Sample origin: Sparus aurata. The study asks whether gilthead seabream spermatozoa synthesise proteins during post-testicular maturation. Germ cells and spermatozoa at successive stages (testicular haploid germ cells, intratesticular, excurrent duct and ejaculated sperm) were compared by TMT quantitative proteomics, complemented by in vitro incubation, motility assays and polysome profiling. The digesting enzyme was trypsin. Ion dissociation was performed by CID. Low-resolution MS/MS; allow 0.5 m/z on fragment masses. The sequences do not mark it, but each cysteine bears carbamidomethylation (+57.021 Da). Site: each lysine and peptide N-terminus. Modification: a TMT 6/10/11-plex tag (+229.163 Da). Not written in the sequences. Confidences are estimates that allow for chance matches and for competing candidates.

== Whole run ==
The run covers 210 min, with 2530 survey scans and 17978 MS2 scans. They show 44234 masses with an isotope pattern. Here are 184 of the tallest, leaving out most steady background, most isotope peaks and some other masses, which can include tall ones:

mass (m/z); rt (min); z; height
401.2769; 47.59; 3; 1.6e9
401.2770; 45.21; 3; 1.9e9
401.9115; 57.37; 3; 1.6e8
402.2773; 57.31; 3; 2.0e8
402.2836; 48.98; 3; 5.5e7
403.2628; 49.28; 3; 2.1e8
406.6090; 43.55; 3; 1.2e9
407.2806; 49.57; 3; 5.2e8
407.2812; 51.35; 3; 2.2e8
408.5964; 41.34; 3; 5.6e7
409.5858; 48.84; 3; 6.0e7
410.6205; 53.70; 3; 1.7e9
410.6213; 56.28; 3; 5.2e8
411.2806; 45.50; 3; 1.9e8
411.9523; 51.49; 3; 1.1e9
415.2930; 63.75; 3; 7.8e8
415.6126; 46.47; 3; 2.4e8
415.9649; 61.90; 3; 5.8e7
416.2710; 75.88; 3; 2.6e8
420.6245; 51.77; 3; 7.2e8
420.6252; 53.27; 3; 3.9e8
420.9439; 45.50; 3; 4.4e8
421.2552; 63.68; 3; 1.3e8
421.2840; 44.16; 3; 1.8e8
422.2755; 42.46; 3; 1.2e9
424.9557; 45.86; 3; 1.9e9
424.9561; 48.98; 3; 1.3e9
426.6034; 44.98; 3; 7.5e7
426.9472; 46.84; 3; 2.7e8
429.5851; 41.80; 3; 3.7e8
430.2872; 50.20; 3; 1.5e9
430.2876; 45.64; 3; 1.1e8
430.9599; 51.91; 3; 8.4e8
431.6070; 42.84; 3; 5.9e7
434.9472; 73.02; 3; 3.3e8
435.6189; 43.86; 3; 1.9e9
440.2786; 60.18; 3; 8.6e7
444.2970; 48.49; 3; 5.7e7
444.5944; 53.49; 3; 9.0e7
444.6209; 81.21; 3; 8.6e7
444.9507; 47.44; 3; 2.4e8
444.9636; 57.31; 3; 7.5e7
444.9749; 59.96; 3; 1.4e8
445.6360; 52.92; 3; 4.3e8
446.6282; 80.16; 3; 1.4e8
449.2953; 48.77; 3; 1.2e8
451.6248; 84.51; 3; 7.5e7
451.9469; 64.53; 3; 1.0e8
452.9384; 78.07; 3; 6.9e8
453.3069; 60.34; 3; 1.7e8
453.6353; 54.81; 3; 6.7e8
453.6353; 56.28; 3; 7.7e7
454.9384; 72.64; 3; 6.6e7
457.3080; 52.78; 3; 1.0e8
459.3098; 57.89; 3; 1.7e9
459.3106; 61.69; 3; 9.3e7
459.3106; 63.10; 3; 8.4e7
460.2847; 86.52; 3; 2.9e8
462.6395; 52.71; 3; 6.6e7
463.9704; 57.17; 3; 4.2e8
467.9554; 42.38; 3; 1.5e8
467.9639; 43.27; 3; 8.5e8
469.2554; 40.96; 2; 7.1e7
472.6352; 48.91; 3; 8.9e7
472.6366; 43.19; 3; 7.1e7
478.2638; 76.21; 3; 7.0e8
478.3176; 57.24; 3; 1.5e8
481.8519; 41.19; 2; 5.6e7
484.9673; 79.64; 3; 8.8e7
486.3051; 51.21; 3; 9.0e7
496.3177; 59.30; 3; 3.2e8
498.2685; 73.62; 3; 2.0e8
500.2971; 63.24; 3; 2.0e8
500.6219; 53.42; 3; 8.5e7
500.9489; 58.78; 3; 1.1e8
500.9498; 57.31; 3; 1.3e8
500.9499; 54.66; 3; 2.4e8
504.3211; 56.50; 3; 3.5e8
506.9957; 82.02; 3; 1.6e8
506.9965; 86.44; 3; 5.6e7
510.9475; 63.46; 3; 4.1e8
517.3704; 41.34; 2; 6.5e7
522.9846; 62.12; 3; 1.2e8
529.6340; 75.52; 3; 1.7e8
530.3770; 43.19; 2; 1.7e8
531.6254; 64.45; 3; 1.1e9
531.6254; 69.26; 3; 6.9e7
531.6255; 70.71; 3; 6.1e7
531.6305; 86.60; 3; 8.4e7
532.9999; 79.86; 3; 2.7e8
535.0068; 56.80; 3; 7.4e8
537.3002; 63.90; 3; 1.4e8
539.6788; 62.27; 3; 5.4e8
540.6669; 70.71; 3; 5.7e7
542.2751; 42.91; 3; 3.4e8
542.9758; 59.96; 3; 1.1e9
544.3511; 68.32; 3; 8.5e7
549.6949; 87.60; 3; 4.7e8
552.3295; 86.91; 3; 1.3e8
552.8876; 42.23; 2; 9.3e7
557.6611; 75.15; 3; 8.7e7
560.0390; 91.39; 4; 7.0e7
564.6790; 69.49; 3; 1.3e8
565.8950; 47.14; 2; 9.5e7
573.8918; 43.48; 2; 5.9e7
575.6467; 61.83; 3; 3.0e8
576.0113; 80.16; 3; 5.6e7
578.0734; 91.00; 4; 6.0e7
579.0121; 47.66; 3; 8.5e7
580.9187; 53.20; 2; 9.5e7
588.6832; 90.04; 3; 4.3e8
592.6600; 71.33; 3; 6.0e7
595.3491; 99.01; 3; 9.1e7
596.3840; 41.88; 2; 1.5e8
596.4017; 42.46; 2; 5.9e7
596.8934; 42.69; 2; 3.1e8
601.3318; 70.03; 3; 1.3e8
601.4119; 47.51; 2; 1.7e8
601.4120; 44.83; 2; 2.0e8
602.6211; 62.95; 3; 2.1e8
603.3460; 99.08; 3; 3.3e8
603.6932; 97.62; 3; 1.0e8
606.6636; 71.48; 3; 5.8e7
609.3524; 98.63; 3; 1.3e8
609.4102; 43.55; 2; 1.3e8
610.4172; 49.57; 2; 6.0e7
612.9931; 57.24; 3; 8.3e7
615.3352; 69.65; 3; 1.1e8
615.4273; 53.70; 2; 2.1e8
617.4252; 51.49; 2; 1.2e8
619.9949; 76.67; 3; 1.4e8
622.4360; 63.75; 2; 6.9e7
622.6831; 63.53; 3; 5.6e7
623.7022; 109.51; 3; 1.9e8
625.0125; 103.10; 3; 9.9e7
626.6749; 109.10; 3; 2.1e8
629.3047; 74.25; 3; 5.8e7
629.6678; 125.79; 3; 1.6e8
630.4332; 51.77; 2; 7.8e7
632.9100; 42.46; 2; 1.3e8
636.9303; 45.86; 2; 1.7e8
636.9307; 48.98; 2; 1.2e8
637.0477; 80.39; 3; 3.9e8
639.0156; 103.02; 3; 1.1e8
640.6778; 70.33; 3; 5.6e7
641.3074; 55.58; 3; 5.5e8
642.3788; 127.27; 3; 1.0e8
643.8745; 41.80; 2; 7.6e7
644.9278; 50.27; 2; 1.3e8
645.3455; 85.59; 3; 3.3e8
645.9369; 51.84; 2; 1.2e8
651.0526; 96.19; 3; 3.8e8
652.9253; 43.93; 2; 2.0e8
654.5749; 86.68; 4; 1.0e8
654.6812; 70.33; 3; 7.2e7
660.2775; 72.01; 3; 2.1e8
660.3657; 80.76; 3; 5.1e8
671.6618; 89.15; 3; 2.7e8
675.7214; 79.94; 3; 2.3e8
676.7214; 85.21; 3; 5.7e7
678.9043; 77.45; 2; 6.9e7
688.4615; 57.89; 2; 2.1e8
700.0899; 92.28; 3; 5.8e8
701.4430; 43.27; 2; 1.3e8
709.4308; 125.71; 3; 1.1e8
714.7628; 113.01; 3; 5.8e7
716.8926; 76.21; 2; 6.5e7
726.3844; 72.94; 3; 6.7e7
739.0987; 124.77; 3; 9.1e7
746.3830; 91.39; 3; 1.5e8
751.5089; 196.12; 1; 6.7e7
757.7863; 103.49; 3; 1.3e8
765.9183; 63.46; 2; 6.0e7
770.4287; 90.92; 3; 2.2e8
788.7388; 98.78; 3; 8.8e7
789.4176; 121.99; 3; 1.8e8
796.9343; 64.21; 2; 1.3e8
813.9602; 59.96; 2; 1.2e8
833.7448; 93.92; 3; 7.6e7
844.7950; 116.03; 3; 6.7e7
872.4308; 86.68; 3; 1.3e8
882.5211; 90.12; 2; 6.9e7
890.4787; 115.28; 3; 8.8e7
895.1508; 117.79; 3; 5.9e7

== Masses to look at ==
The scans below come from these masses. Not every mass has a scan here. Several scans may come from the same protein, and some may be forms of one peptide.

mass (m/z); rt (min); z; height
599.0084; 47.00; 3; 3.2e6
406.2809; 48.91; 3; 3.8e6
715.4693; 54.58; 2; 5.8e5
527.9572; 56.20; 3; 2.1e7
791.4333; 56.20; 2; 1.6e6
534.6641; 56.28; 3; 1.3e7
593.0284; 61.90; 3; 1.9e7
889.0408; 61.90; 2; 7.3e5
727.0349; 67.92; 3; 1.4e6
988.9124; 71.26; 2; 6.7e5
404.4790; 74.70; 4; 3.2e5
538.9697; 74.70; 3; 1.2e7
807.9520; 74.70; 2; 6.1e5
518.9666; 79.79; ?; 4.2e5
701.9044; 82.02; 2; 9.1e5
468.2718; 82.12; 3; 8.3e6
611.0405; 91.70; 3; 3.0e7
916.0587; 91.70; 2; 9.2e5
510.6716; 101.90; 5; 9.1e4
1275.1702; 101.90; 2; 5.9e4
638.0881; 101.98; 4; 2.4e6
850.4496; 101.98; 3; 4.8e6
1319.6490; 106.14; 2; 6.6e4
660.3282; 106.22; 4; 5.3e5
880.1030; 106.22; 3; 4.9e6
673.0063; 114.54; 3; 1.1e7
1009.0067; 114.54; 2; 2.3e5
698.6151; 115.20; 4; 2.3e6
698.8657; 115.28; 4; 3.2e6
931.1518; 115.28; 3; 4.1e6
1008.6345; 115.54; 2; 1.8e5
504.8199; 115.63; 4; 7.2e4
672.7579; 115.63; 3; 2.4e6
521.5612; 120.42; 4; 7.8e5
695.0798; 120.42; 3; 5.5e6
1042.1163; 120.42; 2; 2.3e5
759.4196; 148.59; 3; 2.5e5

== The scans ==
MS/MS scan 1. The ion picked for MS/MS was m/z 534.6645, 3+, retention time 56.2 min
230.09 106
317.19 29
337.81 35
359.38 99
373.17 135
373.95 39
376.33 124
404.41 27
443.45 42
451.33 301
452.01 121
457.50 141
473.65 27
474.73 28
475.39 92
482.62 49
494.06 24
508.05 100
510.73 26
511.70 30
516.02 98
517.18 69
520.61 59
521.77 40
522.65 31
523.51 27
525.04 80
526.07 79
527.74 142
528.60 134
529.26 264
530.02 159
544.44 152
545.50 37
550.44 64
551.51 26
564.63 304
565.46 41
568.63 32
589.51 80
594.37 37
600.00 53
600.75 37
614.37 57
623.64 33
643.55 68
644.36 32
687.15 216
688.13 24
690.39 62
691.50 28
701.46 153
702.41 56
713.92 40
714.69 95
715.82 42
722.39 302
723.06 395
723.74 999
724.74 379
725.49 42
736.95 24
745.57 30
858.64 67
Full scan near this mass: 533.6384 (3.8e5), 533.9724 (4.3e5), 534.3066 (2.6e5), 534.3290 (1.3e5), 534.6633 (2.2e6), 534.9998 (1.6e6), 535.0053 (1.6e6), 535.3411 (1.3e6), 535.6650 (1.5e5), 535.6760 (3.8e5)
Fragment assignments:
317.19 b1
359.38 y1-NH3
376.33 y1
404.41 b2
451.33 y4²⁺
475.39 b3
516.02 y5²⁺
544.44 y3
545.50 y3 M+1
564.63 y6²⁺
600.00 y7²⁺
643.55 y8²⁺
701.46 b5
702.41 b5 M+1
Likeliest peptide: SSAPEKPAK
Certainty: 0.99
Source protein: Activated RNA polymerase II transcriptional coactivator p15 (sub1, A0A671VHP8)

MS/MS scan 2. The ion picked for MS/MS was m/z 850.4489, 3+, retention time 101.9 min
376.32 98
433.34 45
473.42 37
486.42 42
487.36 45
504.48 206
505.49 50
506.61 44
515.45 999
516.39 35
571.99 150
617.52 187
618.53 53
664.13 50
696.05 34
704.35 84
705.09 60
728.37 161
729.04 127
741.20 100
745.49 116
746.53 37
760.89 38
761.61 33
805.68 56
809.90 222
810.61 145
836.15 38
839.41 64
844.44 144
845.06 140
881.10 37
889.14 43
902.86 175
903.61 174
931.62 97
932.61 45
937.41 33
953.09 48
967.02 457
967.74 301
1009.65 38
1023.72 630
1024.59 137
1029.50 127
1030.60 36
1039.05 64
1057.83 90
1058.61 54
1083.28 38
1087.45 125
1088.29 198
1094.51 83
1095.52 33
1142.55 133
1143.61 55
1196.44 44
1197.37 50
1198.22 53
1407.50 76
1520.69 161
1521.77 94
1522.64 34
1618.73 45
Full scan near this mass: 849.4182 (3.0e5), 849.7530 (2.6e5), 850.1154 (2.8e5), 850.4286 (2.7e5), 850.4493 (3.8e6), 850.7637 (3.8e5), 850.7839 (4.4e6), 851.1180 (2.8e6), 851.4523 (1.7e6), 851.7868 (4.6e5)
Fragment assignments:
376.32 y1
486.42 y2-H2O
487.36 y2-NH3
504.48 y2
505.49 y2 M+1
515.45 b7²⁺
571.99 b8²⁺
617.52 y3
618.53 y3 M+1
664.13 b10²⁺
704.35 y9²⁺
728.37 b11²⁺
745.49 y4
746.53 y4 M+1
760.89 y10²⁺
844.44 parent-H2O³⁺
902.86 b13²⁺
931.62 y5
932.61 y5 M+1
967.02 b14²⁺
1023.72 b15²⁺
1029.50 b7
1030.60 b7 M+1
1087.45 b16²⁺
1094.51 y6
1095.52 y6 M+1
1142.55 b8
1143.61 b8 M+1
1520.69 y10
1521.77 y10 M+1
1618.73 b12
Likeliest peptide: RPESNTDLPSEYWQIQK
Certainty: 0.99
Source protein: Outer dynein arm docking complex subunit 2 (ODAD2, A0A671YSG6)

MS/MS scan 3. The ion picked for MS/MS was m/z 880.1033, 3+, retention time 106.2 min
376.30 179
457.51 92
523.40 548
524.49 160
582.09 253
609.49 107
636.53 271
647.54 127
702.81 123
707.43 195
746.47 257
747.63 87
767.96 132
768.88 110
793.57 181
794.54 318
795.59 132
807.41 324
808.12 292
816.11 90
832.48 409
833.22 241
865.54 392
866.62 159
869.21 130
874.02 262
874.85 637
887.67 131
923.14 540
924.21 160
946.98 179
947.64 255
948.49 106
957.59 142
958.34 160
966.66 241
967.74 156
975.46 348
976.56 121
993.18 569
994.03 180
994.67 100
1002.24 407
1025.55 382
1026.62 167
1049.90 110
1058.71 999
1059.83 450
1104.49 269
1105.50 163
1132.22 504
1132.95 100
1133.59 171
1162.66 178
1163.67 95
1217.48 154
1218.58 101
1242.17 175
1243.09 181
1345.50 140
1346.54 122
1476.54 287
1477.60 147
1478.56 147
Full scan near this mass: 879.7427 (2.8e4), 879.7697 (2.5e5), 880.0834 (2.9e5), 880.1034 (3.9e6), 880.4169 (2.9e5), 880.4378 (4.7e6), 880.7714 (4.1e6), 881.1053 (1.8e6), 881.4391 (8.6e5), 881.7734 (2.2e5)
Fragment assignments:
376.30 y1
523.40 y2
524.49 y2 M+1
609.49 b9²⁺
636.53 y3
647.54 y9²⁺
707.43 y4
746.47 b5
747.63 b5 M+1
767.96 y11²⁺
794.54 y5
795.59 y5 M+1
807.41 b12²⁺
832.48 y12²⁺
865.54 y6
866.62 y6 M+1
887.67 b13²⁺
923.14 b14²⁺
946.98 y14²⁺
966.66 b15²⁺
975.46 b7
976.56 b7 M+1
993.18 b16-H2O²⁺
1002.24 b16²⁺
1025.55 y7
1026.62 y7 M+1
1058.71 b17²⁺
1104.49 b8
1105.50 b8 M+1
1132.22 b18²⁺
1162.66 y8
1163.67 y8 M+1
1217.48 b9
1218.58 b9 M+1
1345.50 b10
1346.54 b10 M+1
1476.54 b11
1477.60 b11 M+1
Likeliest peptide: NLSSDNDELQMHCASAIFK
Certainty: 0.99
Source protein: Outer dynein arm docking complex subunit 2 (ODAD2, A0A671YSG6)

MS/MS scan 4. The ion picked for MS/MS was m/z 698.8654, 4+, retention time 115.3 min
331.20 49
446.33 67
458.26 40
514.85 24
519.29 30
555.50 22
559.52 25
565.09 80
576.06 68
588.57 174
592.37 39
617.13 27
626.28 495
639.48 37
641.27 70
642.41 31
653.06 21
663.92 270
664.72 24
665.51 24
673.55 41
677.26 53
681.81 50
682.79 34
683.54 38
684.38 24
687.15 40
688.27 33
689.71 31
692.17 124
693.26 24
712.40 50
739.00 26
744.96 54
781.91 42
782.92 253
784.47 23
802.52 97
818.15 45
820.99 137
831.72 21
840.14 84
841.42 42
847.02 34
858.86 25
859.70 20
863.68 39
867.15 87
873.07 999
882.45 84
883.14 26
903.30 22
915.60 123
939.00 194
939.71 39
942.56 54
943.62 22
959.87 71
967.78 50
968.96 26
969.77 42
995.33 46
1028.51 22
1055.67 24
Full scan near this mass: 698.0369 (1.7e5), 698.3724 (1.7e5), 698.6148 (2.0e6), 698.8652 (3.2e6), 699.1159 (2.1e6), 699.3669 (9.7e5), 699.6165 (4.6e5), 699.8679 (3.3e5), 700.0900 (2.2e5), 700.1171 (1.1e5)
Fragment assignments:
331.20 y3
446.33 y4
559.52 y5
663.92 y12-H2O²⁺
802.52 y7
882.45 b13²⁺
915.60 y8
939.00 b14²⁺
Likeliest peptide: AVGACATDKDNMAIIDQLDGVR at M+1
Certainty: 0.90
Source protein: Outer dynein arm docking complex subunit 2 (ODAD2, A0A671YSG6)

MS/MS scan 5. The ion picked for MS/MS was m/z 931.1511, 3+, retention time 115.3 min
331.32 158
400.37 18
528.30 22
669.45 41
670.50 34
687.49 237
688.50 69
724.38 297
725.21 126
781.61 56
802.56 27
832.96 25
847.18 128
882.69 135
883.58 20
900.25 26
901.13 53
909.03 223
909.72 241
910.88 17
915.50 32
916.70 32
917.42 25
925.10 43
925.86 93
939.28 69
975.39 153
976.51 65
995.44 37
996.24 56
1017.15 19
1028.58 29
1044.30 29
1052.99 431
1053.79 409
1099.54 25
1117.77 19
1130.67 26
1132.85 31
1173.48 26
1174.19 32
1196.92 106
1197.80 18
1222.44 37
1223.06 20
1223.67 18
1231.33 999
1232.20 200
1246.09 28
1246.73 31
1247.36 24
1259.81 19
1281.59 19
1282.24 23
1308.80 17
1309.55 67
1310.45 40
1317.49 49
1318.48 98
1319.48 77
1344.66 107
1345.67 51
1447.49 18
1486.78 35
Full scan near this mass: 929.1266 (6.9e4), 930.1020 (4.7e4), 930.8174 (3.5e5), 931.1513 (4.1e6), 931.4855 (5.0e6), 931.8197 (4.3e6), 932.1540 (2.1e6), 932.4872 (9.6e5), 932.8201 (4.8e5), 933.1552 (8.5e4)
Fragment assignments:
331.32 y3
400.37 b2
528.30 b4
669.45 y6-H2O
687.49 y6
688.50 b5
724.38 b10²⁺
781.61 b11²⁺
802.56 y7
847.18 b12²⁺
882.69 b13²⁺
900.25 y14-H2O²⁺
909.03 y14²⁺
915.50 y8
939.28 b14²⁺
1028.58 y9
1052.99 y17²⁺ or b16²⁺
1132.85 y18²⁺
1196.92 y20²⁺
1231.33 b19²⁺
1309.55 b21²⁺
1344.66 y12
1345.67 y12 M+1
Likeliest peptide: AVGACATDKDNMAIIDQLDGVR
Certainty: 0.99
Source protein: Outer dynein arm docking complex subunit 2 (ODAD2, A0A671YSG6)

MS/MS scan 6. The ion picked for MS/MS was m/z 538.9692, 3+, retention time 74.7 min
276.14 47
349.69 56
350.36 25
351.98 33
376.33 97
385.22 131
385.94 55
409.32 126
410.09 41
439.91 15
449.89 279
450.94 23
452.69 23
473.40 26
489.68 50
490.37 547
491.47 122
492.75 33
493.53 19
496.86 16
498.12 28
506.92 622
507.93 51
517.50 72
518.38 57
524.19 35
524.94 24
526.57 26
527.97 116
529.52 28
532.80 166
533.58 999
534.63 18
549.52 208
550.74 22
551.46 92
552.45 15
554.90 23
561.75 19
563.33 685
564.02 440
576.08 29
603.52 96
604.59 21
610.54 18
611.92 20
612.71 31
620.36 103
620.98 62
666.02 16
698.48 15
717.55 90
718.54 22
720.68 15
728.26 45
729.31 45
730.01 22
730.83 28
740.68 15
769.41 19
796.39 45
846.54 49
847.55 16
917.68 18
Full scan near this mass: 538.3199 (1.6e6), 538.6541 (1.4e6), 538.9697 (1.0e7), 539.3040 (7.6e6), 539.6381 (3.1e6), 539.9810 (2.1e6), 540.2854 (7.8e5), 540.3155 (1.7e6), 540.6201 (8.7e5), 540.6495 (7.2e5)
Fragment assignments:
376.33 y1
385.22 b5²⁺
449.89 b6²⁺
473.40 y2-NH3
490.37 y2
491.47 y2 M+1
506.92 b7²⁺
532.80 y7²⁺
551.46 b3
552.45 b3 M+1
563.33 b8²⁺
603.52 y3
604.59 y3 M+1
620.36 b9²⁺
698.48 b4
717.55 y4
718.54 y4 M+1
846.54 y5
847.55 y5 M+1
Likeliest peptide: SPHFAENINK
Certainty: 0.99
Source protein: Outer dynein arm docking complex subunit 2 (ODAD2, A0A671YSG6)

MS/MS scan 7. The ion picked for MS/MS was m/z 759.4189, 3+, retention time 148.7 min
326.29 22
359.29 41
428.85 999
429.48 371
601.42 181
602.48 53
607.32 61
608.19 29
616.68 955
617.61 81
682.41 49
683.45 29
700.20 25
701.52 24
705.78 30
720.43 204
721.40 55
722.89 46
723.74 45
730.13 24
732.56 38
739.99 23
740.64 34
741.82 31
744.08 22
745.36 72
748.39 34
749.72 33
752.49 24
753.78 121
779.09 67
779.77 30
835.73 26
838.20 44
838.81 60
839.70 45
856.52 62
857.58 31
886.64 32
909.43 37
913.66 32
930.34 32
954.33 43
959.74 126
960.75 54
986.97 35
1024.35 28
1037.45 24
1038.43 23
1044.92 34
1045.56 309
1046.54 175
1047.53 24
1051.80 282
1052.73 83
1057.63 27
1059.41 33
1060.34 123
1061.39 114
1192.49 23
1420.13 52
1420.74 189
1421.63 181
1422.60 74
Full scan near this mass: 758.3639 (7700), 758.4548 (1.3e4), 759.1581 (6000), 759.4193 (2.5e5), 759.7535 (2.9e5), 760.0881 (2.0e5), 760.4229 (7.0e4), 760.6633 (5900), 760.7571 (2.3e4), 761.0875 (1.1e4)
Fragment assignments:
359.29 b1
428.85 y7²⁺
601.42 y5
602.48 y5 M+1
607.32 b3
608.19 b3 M+1
616.68 y10²⁺
720.43 b4
753.78 parent-H2O³⁺
779.09 y13²⁺
856.52 y7
857.58 y7 M+1
959.74 y16²⁺
986.97 b15²⁺
1045.56 b7
1046.54 b7 M+1
1051.80 b16²⁺
1420.74 b10
1421.63 b10 M+1
Likeliest peptide: ETFLPIDFLDVRPLSER
Certainty: 0.99
Source protein: Structural maintenance of chromosomes protein (smc1b, A0A671TUY7)

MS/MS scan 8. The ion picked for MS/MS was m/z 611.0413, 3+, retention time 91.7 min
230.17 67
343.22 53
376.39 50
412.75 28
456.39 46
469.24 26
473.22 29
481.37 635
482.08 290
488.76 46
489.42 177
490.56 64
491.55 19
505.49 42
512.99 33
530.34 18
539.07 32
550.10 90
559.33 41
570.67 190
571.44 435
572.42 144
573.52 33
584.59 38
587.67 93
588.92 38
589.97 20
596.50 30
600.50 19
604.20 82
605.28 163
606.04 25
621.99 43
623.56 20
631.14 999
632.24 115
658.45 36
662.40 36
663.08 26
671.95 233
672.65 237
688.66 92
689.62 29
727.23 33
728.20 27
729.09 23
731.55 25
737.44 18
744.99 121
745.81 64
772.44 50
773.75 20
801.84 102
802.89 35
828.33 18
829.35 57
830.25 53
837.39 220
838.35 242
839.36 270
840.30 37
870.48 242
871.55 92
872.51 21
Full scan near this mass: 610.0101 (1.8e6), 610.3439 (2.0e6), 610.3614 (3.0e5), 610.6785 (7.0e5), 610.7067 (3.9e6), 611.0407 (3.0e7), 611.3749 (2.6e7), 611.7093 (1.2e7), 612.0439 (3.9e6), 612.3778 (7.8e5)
Fragment assignments:
343.22 b1
376.39 y1
456.39 b2
481.37 y4²⁺
489.42 y2
490.56 y2 M+1
539.07 y5²⁺
571.44 b3
572.42 b3 M+1
587.67 y6²⁺
604.20 y3
631.14 y7²⁺
658.45 b4
671.95 b8²⁺
688.66 y8²⁺
744.99 y9²⁺
870.48 b6
871.55 b6 M+1
Likeliest peptide: ILDSPDKDLK
Certainty: 0.99
Source protein: Outer dynein arm docking complex subunit 2 (ODAD2, A0A671YSG6)

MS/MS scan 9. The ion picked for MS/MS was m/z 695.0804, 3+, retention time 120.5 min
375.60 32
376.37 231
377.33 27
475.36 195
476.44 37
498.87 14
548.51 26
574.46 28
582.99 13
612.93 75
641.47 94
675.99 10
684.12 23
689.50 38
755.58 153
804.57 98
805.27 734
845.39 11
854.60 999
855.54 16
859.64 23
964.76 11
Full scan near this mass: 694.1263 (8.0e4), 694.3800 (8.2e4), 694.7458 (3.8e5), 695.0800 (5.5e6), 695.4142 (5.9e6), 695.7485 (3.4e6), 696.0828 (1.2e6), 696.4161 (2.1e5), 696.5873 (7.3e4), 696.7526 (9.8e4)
Fragment assignments:
376.37 y1
377.33 y1 M+1
475.36 y2
476.44 y2 M+1
548.51 b8²⁺
574.46 y3
612.93 b9²⁺
641.47 b10²⁺
689.50 y4
755.58 b12²⁺
805.27 b13²⁺
854.60 b14²⁺
859.64 y6
Likeliest peptide: HVVFGQVVEGLDVVK
Certainty: 0.99
Source protein: Peptidyl-prolyl cis-trans isomerase (LOC115592636, A0A671YKH6)

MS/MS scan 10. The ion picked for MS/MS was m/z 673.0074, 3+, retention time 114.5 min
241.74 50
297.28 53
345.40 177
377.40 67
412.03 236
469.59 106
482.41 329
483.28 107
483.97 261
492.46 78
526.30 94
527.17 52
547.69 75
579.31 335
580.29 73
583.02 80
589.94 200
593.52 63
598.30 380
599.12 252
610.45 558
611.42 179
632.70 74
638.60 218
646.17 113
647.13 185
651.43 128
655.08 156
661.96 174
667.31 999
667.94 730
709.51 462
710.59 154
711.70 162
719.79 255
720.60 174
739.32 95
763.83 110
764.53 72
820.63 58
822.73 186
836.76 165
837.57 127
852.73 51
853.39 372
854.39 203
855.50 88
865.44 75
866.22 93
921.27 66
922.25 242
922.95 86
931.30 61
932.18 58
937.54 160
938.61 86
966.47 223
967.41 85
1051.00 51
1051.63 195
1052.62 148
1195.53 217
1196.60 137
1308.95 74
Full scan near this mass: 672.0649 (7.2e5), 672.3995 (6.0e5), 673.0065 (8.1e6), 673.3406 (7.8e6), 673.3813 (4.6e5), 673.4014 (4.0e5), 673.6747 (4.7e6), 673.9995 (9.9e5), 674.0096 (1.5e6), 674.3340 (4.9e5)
Fragment assignments:
241.74 y4²⁺
345.40 y3
377.40 b1
412.03 y7²⁺
469.59 y8²⁺
482.41 y4
483.28 y4 M+1
483.97 b6²⁺
526.30 y9²⁺
547.69 y14³⁺
579.31 b3
580.29 b3 M+1
583.02 y10²⁺
593.52 y5-NH3
598.30 b8²⁺
610.45 y5
611.42 y5 M+1
646.17 b9-H2O²⁺
655.08 b9²⁺
667.31 parent-H2O³⁺
709.51 y6
710.59 y6 M+1
719.79 y12²⁺
739.32 b4
822.73 y7
853.39 b5
854.39 b5 M+1
865.44 b13²⁺
922.25 b14²⁺
937.54 y8
938.61 y8 M+1
966.47 b6
967.41 b6 M+1
1051.63 y9
1052.62 y9 M+1
1195.53 b8
1196.60 b8 M+1
Likeliest peptide: FSDCNLNDLVQHGLR
Certainty: 0.99
Source protein: Proteasome subunit alpha type (PSMA1, A0A671YN64)

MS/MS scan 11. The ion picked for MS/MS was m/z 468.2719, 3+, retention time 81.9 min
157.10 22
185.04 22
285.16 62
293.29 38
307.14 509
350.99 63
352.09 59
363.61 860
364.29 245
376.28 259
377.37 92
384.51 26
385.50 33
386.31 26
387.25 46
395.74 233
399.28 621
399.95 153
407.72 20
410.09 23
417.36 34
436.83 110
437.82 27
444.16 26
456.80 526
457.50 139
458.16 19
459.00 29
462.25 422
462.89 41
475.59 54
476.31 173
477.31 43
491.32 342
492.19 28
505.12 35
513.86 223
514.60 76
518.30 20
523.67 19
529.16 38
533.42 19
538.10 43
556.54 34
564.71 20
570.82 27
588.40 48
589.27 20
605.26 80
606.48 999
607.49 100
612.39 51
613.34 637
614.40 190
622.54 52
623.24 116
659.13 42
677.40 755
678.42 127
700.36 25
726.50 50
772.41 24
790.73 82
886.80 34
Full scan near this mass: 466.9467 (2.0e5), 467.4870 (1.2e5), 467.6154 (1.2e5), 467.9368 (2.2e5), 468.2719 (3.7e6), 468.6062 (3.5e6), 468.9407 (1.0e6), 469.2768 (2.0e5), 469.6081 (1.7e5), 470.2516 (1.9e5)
Fragment assignments:
307.14 b3²⁺
363.61 b4²⁺
376.28 y1
377.37 y1 M+1
395.74 y5²⁺
399.28 b5²⁺
456.80 b6²⁺
462.25 parent-H2O³⁺
476.31 b2
477.31 b2 M+1
491.32 y2
492.19 y2 M+1
513.86 y7²⁺
588.40 y3-H2O
589.27 y3-H2O M+1
606.48 y3
607.49 y3 M+1
613.34 b3
614.40 b3 M+1
677.40 y4
678.42 y4 M+1
726.50 b4
Likeliest peptide: FVHLADDK
Certainty: 0.95
Source protein: Outer dynein arm docking complex subunit 2 (ODAD2, A0A671YSG6)

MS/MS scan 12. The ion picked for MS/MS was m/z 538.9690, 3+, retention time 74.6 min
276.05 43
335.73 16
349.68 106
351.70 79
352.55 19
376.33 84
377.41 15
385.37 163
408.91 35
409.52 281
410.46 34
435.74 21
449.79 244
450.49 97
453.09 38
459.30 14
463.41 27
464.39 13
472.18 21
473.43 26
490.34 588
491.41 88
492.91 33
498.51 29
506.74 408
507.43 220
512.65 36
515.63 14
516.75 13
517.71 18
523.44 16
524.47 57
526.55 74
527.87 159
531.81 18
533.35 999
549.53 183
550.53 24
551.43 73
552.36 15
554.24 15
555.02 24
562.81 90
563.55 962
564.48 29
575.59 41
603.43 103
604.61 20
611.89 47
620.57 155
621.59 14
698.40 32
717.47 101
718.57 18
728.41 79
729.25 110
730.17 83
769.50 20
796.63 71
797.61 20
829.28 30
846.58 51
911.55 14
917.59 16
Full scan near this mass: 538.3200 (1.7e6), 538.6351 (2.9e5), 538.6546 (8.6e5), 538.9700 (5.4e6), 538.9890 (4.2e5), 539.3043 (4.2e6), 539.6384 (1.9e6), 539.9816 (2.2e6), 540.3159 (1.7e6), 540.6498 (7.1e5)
Same precursor as scan 6 and at about the same time. Recurring here: scan 6's b7²⁺, b8²⁺, b9²⁺, y1, y2, y3, y4 and y5.
Fragment assignments:
349.68 b4²⁺
376.33 y1
377.41 y1 M+1
385.37 b5²⁺
449.79 b6²⁺
490.34 y2
491.41 y2 M+1
506.74 b7²⁺
551.43 b3
552.36 b3 M+1
563.55 b8²⁺
603.43 y3
604.61 y3 M+1
620.57 b9²⁺
698.40 b4
717.47 y4
718.57 y4 M+1
769.50 b5
846.58 y5
917.59 y6
Likeliest peptide: SPHFAENINK
Certainty: 0.99
Source protein: Outer dynein arm docking complex subunit 2 (ODAD2, A0A671YSG6)

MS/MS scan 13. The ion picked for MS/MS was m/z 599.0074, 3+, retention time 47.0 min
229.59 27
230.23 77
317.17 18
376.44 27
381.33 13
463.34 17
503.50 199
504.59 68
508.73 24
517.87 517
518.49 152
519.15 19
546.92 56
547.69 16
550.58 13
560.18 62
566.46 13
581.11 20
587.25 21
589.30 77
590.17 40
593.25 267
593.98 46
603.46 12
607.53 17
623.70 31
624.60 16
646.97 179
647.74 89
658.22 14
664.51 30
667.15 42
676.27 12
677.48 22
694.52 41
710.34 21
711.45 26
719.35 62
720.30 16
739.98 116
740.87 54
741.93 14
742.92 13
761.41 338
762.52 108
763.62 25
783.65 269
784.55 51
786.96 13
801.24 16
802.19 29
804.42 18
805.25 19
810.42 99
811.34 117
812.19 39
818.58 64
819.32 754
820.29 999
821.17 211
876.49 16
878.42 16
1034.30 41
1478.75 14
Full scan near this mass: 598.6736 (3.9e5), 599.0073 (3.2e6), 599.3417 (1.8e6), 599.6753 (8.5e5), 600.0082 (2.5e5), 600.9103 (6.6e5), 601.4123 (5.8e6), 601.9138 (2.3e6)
Fragment assignments:
376.44 y1
503.50 b3
504.59 b3 M+1
508.73 b6-H2O²⁺
517.87 b6²⁺
560.18 y7²⁺
589.30 y4-H2O
593.25 parent-H2O³⁺
623.70 b9²⁺
646.97 y9²⁺
664.51 y5
667.15 b10²⁺
677.48 b5
710.34 b11²⁺
711.45 y10²⁺
739.98 y11²⁺
761.41 y6
762.52 y6 M+1
Likeliest peptide: SGESSKPGGSSK
Certainty: 0.99
Source protein: Activated RNA polymerase II transcriptional coactivator p15 (sub1, A0A671VHP8)

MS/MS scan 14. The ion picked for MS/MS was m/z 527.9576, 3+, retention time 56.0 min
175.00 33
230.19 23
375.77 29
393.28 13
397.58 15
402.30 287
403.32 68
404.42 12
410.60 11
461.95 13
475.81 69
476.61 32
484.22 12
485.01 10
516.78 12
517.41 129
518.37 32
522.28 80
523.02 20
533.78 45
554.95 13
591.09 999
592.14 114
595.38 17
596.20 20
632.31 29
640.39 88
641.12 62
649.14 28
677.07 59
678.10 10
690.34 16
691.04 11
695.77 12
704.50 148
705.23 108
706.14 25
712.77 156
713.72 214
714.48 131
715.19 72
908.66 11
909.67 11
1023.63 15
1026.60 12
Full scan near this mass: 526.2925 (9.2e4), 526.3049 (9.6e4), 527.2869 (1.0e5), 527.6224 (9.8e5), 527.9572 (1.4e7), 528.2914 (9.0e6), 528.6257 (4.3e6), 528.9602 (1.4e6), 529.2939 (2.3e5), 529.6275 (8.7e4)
Fragment assignments:
175.00 y1
375.77 b2²⁺
402.30 y3
403.32 y3 M+1
475.81 b4²⁺
517.41 y4
518.37 y4 M+1
522.28 parent-H2O³⁺
533.78 b5²⁺
591.09 b6²⁺
632.31 y5
640.39 b7²⁺
704.50 b8²⁺
Likeliest peptide: YKAEDDVQR
Certainty: 0.99
Source protein: Heat shock protein 8 (HSPA8, A0A671U983)

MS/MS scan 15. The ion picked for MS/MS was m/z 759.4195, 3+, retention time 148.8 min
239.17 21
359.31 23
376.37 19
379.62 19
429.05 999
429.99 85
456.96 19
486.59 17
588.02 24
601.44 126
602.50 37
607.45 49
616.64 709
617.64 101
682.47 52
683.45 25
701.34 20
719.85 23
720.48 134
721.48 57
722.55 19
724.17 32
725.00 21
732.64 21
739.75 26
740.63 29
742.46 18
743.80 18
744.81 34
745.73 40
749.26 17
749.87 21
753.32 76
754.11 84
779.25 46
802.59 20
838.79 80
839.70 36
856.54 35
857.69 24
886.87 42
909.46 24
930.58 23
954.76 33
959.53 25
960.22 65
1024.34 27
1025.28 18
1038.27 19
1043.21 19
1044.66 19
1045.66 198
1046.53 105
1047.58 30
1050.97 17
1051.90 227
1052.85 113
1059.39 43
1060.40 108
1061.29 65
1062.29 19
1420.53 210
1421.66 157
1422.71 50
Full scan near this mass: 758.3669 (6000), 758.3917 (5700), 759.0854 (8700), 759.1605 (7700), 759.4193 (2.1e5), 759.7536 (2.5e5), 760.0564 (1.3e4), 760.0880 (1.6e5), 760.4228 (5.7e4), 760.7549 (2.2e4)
Same precursor as scan 7 and at about the same time. Shared peaks include that scan's b7, b16²⁺, y5, y7, y7²⁺, y10²⁺, y13²⁺ and y16²⁺.
Fragment assignments:
359.31 b1
429.05 y7²⁺
588.02 b8-H2O²⁺
601.44 y5
602.50 y5 M+1
616.64 y10²⁺
720.48 b4
779.25 y13²⁺
856.54 y7
857.69 y7 M+1
930.58 b6
959.53 y16²⁺
1045.66 b7
1046.53 b7 M+1
1051.90 b16²⁺
Likeliest peptide: ETFLPIDFLDVRPLSER
Certainty: 0.99
Source protein: Structural maintenance of chromosomes protein (smc1b, A0A671TUY7)

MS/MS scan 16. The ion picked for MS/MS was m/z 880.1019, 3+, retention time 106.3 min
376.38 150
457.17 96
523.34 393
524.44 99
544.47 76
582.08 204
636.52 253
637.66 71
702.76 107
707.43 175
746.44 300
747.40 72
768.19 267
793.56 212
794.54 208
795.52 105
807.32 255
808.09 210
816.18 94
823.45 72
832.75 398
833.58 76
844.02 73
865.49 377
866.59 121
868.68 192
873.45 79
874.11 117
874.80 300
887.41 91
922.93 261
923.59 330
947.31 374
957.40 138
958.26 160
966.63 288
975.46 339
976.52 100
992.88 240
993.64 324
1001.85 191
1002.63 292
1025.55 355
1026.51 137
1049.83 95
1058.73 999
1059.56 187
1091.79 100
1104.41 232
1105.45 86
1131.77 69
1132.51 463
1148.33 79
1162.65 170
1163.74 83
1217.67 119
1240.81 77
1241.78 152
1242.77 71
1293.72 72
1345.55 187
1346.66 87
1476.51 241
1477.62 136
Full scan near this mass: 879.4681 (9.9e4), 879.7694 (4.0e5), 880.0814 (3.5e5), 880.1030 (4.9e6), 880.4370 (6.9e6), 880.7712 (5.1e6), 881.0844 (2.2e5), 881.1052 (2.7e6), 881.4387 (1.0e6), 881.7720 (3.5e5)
The same precursor as scan 3 and at about the same time. The peaks in common include that scan's y4, y5, y6, y7, y8, y11²⁺, y12²⁺ and y14²⁺.
Fragment assignments:
376.38 y1
457.17 b2
523.34 y2
524.44 y2 M+1
544.47 b3
582.08 y8²⁺
636.52 y3
637.66 y3 M+1
707.43 y4
746.44 b5
747.40 b5 M+1
768.19 y11²⁺
794.54 y5
795.52 y5 M+1
807.32 b12²⁺
823.45 y12-H2O²⁺
832.75 y12²⁺
865.49 y6
866.59 y6 M+1
874.11 parent-H2O³⁺
887.41 b13²⁺
922.93 b14²⁺
947.31 y14²⁺
957.40 b7-H2O or b15-H2O²⁺
966.63 b15²⁺
975.46 b7
976.52 b7 M+1
1001.85 b16²⁺
1025.55 y7
1026.51 y7 M+1
1058.73 b17²⁺
1091.79 y17²⁺
1104.41 b8
1105.45 b8 M+1
1132.51 b18²⁺
1148.33 y18²⁺
1162.65 y8
1163.74 y8 M+1
1217.67 b9
1293.72 y9
1345.55 b10
1346.66 b10 M+1
Likeliest peptide: NLSSDNDELQMHCASAIFK
Certainty: 0.99
Source protein: Outer dynein arm docking complex subunit 2 (ODAD2, A0A671YSG6)

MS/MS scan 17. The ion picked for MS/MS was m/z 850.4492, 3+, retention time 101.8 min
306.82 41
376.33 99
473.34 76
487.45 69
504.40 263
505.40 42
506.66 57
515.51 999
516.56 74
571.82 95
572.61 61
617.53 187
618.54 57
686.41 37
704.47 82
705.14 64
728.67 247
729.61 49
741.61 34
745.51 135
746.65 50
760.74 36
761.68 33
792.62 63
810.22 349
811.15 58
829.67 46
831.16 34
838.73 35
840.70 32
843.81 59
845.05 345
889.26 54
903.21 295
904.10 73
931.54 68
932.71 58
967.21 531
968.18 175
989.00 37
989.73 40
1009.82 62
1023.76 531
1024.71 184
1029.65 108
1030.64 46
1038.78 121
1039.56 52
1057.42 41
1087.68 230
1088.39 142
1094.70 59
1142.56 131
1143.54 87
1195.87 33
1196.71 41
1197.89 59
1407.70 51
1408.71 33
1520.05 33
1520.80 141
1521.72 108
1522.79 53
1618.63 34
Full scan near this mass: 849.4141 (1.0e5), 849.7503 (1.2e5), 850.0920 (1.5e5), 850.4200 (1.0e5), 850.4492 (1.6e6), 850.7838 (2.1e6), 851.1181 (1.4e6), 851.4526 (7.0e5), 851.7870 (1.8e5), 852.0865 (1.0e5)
Same precursor as scan 2 and at about the same time. The peaks in common include scan 2's y1, y2, y3, y4, y5, y6, y9²⁺ and y10.
Fragment assignments:
306.82 b3²⁺
376.33 y1
487.45 y2-NH3
504.40 y2
505.40 y2 M+1
515.51 b7²⁺
571.82 b8²⁺
617.53 y3
618.54 y3 M+1
704.47 y9²⁺
728.67 b11²⁺
745.51 y4
746.65 y4 M+1
810.22 b12²⁺
903.21 b13²⁺
931.54 y5
967.21 b14²⁺
1023.76 b15²⁺
1029.65 b7
1030.64 b7 M+1
1087.68 b16²⁺
1094.70 y6
1142.56 b8
1143.54 b8 M+1
1407.70 y9
1408.71 y9 M+1
1520.80 y10
1521.72 y10 M+1
Likeliest peptide: RPESNTDLPSEYWQIQK
Certainty: 0.99
Source protein: Outer dynein arm docking complex subunit 2 (ODAD2, A0A671YSG6)

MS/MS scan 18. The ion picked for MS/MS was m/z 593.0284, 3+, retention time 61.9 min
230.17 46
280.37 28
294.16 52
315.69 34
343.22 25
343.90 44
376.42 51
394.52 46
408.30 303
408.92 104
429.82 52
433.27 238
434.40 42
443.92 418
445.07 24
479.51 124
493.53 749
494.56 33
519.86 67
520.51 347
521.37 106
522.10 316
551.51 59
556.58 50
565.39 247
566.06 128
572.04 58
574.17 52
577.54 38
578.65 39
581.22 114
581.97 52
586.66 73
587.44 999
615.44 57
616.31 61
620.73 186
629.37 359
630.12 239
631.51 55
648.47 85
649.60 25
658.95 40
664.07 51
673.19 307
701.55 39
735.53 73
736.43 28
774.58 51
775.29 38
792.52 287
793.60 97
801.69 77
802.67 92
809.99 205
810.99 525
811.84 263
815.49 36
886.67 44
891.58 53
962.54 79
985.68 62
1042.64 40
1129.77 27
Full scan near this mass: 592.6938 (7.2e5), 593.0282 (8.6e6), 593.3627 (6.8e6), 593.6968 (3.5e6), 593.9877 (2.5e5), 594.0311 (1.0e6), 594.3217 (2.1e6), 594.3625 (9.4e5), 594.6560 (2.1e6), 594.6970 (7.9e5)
Fragment assignments:
343.90 b2²⁺
376.42 y1
408.30 b3²⁺
433.27 y2
434.40 y2 M+1
443.92 b4²⁺
493.53 b5²⁺
520.51 y3
521.37 y3 M+1
522.10 b6²⁺
565.39 b7²⁺
587.44 b1
620.73 b8-H2O²⁺ or b8-NH3²⁺
629.37 b8²⁺
648.47 y4
649.60 y4 M+1
673.19 b9²⁺
701.55 b10²⁺
735.53 y5
736.43 y5 M+1
792.52 y6
793.60 y6 M+1
815.49 b3
886.67 b4
891.58 y7
962.54 y8
985.68 b5
1042.64 b6
1129.77 b7
Likeliest peptide: KVEAVGSQSGK
Certainty: 0.99
Source protein: Peptidyl-prolyl cis-trans isomerase (LOC115592636, A0A671YKH6)

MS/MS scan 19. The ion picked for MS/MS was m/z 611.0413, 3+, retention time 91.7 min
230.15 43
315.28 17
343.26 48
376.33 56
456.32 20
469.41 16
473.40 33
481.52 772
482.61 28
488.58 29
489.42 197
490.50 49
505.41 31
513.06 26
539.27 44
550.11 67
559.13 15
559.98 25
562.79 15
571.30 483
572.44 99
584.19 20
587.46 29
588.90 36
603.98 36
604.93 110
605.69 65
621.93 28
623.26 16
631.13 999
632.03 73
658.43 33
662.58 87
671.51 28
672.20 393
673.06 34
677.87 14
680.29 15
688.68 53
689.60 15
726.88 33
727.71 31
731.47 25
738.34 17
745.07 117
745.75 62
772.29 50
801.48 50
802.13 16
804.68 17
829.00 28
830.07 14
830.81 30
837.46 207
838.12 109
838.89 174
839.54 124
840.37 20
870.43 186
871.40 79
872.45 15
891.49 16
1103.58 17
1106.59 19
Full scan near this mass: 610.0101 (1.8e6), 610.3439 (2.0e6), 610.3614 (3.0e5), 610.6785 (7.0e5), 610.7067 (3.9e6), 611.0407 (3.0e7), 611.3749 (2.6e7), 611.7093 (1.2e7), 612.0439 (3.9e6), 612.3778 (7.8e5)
Same precursor as scan 8 and at about the same time. The peaks in common include that scan's b6, b8²⁺, y1, y2, y4²⁺, y7²⁺, y8²⁺ and y9²⁺.
Fragment assignments:
343.26 b1
376.33 y1
456.32 b2
481.52 y4²⁺
489.42 y2
490.50 y2 M+1
571.30 b3
572.44 b3 M+1
631.13 y7²⁺
658.43 b4
672.20 b8²⁺
688.68 y8²⁺
745.07 y9²⁺
870.43 b6
871.40 b6 M+1
Likeliest peptide: ILDSPDKDLK
Certainty: 0.99
Source protein: Outer dynein arm docking complex subunit 2 (ODAD2, A0A671YSG6)

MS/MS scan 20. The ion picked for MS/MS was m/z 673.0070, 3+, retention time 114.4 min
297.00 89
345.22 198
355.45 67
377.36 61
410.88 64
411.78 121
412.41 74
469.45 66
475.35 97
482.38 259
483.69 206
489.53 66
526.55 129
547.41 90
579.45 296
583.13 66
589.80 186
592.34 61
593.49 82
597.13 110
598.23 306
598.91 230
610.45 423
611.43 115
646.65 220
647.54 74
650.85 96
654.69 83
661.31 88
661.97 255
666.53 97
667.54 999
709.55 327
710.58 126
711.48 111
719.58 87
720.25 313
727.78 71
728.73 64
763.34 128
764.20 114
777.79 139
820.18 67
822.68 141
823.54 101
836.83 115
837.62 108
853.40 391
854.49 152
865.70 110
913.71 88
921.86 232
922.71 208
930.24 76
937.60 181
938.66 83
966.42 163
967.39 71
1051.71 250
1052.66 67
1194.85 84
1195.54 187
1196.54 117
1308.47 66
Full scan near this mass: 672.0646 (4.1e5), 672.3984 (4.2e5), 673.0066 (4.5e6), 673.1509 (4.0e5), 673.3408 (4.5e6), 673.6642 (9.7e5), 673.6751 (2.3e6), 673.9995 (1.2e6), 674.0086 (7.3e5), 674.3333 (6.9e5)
Same precursor as scan 10 and at about the same time. The peaks in common include scan 10's y7, y7²⁺, y8, y8²⁺, y9, y9²⁺, y10²⁺ and y12²⁺.
Fragment assignments:
345.22 y3
355.45 y6²⁺
377.36 b1
411.78 y7²⁺
469.45 y8²⁺
482.38 y4
526.55 y9²⁺
579.45 b3
583.13 y10²⁺
592.34 y5-H2O
593.49 y5-NH3
598.23 b8²⁺
610.45 y5
611.43 y5 M+1
709.55 y6
710.58 y6 M+1
720.25 y12²⁺
777.79 y13²⁺
822.68 y7
853.40 b5
854.49 b5 M+1
865.70 b13²⁺
937.60 y8
938.66 y8 M+1
966.42 b6
967.39 b6 M+1
1051.71 y9
1052.66 y9 M+1
1195.54 b8
1196.54 b8 M+1
1308.47 b9
Likeliest peptide: FSDCNLNDLVQHGLR
Certainty: 0.99
Source protein: Proteasome subunit alpha type (PSMA1, A0A671YN64)

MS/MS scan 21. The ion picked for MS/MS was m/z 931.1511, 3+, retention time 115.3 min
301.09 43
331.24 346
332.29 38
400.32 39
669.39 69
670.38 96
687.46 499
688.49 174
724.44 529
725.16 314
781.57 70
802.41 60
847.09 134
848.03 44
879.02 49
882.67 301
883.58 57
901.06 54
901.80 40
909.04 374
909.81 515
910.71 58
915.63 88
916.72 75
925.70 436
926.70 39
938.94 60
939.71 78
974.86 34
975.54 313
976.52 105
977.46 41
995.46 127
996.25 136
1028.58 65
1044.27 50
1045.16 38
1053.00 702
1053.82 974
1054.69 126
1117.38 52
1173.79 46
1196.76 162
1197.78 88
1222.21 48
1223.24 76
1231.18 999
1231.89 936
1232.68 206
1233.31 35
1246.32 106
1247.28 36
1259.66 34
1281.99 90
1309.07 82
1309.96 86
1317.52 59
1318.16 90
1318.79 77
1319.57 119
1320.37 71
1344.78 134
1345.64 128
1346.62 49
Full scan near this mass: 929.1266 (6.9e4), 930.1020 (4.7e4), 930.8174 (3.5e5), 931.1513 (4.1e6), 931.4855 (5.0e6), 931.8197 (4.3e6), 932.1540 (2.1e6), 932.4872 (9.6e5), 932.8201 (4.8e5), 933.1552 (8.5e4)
The same precursor as scan 5 and at about the same time. The peaks in common include that scan's y3, y6, y7, y8, y9, y12, y14²⁺ and y20²⁺.
Fragment assignments:
331.24 y3
400.32 b2
669.39 y6-H2O
670.38 b5-H2O or y6-NH3
687.46 y6
724.44 b10²⁺
781.57 b11²⁺
802.41 y7
847.09 b12²⁺
882.67 b13²⁺
909.04 y14²⁺
915.63 y8
975.54 b8
976.52 b8 M+1
995.46 b15²⁺
1028.58 y9
1053.00 b16²⁺ or y17²⁺
1117.38 b17²⁺
1173.79 b18²⁺
1196.76 y20²⁺
1222.21 b19-H2O²⁺
1231.18 b19²⁺
1246.32 y21²⁺
1259.66 b20²⁺
1309.07 b21²⁺
1344.78 y12
1345.64 y12 M+1
Likeliest peptide: AVGACATDKDNMAIIDQLDGVR
Certainty: 0.99
Source protein: Outer dynein arm docking complex subunit 2 (ODAD2, A0A671YSG6)

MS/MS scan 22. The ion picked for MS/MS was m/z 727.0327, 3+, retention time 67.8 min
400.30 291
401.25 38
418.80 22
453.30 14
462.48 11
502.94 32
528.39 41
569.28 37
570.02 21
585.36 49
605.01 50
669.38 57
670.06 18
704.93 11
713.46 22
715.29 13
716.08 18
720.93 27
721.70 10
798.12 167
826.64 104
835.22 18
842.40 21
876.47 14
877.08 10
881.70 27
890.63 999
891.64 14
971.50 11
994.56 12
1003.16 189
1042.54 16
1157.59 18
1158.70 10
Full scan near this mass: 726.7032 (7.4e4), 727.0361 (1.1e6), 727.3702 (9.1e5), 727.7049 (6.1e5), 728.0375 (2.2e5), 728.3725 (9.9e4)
Fragment assignments:
400.30 y3
401.25 y3 M+1
418.80 b5²⁺
528.39 y4
569.28 b8²⁺
585.36 y5
605.01 b9²⁺
669.38 b10²⁺
713.46 y6
798.12 b12²⁺
826.64 b13²⁺
842.40 y7
881.70 b14-H2O²⁺
890.63 b14²⁺
971.50 y8
1003.16 b16²⁺
1042.54 y9
1157.59 y10
1158.70 y10 M+1
Likeliest peptide: IQHVESVDAEEQGQPQR
Certainty: 0.99
Source protein: Outer dynein arm docking complex subunit 2 (ODAD2, A0A671YSG6)

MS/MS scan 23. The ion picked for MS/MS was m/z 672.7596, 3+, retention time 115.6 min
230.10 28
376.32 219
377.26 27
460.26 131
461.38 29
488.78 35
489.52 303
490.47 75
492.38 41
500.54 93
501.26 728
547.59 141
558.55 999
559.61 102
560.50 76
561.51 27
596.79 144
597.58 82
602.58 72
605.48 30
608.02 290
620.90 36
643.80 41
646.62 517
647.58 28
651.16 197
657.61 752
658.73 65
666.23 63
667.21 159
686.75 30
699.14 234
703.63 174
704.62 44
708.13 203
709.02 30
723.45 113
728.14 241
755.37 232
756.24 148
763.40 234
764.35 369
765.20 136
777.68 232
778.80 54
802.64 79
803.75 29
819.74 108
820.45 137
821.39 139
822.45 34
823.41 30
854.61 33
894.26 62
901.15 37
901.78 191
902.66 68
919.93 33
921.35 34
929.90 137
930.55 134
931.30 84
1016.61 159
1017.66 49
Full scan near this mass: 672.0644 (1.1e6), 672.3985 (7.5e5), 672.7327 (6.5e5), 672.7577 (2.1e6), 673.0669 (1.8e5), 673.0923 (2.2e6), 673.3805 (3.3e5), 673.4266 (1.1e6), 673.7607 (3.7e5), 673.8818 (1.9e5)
Fragment assignments:
376.32 y1
377.26 y1 M+1
489.52 y2
490.47 y2 M+1
501.26 b5²⁺
558.55 b6²⁺
602.58 y3
608.02 b7²⁺
657.61 b8²⁺
667.21 parent-H2O³⁺
699.14 b9-H2O²⁺
703.63 y4
704.62 y4 M+1
708.13 b9²⁺
764.35 b10²⁺
802.64 y5
803.75 y5 M+1
821.39 b11²⁺
901.78 y6
902.66 y6 M+1
Likeliest peptide: ANKLDDVVTIIK
Certainty: 0.99
Source protein: type I protein arginine methyltransferase (PRMT1, A0A671YFH5)

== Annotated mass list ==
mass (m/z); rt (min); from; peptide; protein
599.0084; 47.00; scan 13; SGESSKPGGSSK; sub1
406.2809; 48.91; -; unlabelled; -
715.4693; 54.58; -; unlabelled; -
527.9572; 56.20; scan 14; YKAEDDVQR; HSPA8
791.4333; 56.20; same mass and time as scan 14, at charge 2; YKAEDDVQR; HSPA8
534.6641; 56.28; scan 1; SSAPEKPAK; sub1
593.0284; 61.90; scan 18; KVEAVGSQSGK; Peptidyl-prolyl cis-trans isomerase (A0A671YKH6)
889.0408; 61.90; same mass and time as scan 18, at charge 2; KVEAVGSQSGK; Peptidyl-prolyl cis-trans isomerase (A0A671YKH6)
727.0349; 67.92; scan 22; IQHVESVDAEEQGQPQR; ODAD2
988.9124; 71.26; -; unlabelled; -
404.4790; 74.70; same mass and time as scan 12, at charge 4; SPHFAENINK; ODAD2
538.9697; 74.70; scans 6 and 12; SPHFAENINK; ODAD2
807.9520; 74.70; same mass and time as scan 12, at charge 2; SPHFAENINK; ODAD2
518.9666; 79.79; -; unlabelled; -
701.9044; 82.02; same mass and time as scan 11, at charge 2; FVHLADDK; ODAD2
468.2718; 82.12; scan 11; FVHLADDK; ODAD2
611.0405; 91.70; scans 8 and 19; ILDSPDKDLK; ODAD2
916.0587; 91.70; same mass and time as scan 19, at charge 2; ILDSPDKDLK; ODAD2
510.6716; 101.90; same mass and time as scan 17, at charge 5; RPESNTDLPSEYWQIQK; ODAD2
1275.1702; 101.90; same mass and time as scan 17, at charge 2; RPESNTDLPSEYWQIQK; ODAD2
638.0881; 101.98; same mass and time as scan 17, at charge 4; RPESNTDLPSEYWQIQK; ODAD2
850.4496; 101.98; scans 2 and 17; RPESNTDLPSEYWQIQK; ODAD2
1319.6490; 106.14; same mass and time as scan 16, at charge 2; NLSSDNDELQMHCASAIFK; ODAD2
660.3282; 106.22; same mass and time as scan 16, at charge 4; NLSSDNDELQMHCASAIFK; ODAD2
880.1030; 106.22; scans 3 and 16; NLSSDNDELQMHCASAIFK; ODAD2
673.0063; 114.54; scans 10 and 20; FSDCNLNDLVQHGLR; PSMA1
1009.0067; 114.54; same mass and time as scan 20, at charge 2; FSDCNLNDLVQHGLR; PSMA1
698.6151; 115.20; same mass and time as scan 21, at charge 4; AVGACATDKDNMAIIDQLDGVR; ODAD2
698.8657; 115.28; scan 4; AVGACATDKDNMAIIDQLDGVR at M+1; ODAD2
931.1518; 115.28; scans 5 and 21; AVGACATDKDNMAIIDQLDGVR; ODAD2
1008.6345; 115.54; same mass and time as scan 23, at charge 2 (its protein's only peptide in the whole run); ANKLDDVVTIIK; PRMT1 (rests on one peptide)
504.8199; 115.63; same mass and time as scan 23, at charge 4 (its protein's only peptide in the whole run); ANKLDDVVTIIK; PRMT1 (rests on one peptide)
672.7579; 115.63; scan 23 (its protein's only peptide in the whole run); ANKLDDVVTIIK; PRMT1 (rests on one peptide)
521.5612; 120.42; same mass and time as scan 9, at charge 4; HVVFGQVVEGLDVVK; Peptidyl-prolyl cis-trans isomerase (A0A671YKH6)
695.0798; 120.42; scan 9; HVVFGQVVEGLDVVK; Peptidyl-prolyl cis-trans isomerase (A0A671YKH6)
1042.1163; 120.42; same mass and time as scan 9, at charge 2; HVVFGQVVEGLDVVK; Peptidyl-prolyl cis-trans isomerase (A0A671YKH6)
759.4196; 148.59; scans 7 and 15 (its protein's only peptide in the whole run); ETFLPIDFLDVRPLSER; smc1b (rests on one peptide)

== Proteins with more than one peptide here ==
- Scans 1 and 13: 2 peptides of Activated RNA polymerase II transcriptional coactivator p15 (sub1, A0A671VHP8). These scans cover residues 98-106 and 110-121 of its 201 residues.
- Scans 2, 3, 4, 5, 6, 8, 11, 12, 16, 17, 19, 21 and 22: 7 peptides of Outer dynein arm docking complex subunit 2 (ODAD2, A0A671YSG6). These scans cover residues 110-117, 307-316, 330-346, 467-483, 570-579, 705-723 and 844-865 of its 1101 residues.
- Scans 9 and 18: 2 peptides of Peptidyl-prolyl cis-trans isomerase (LOC115592636, A0A671YKH6). These scans cover residues 126-151 of its 164 residues.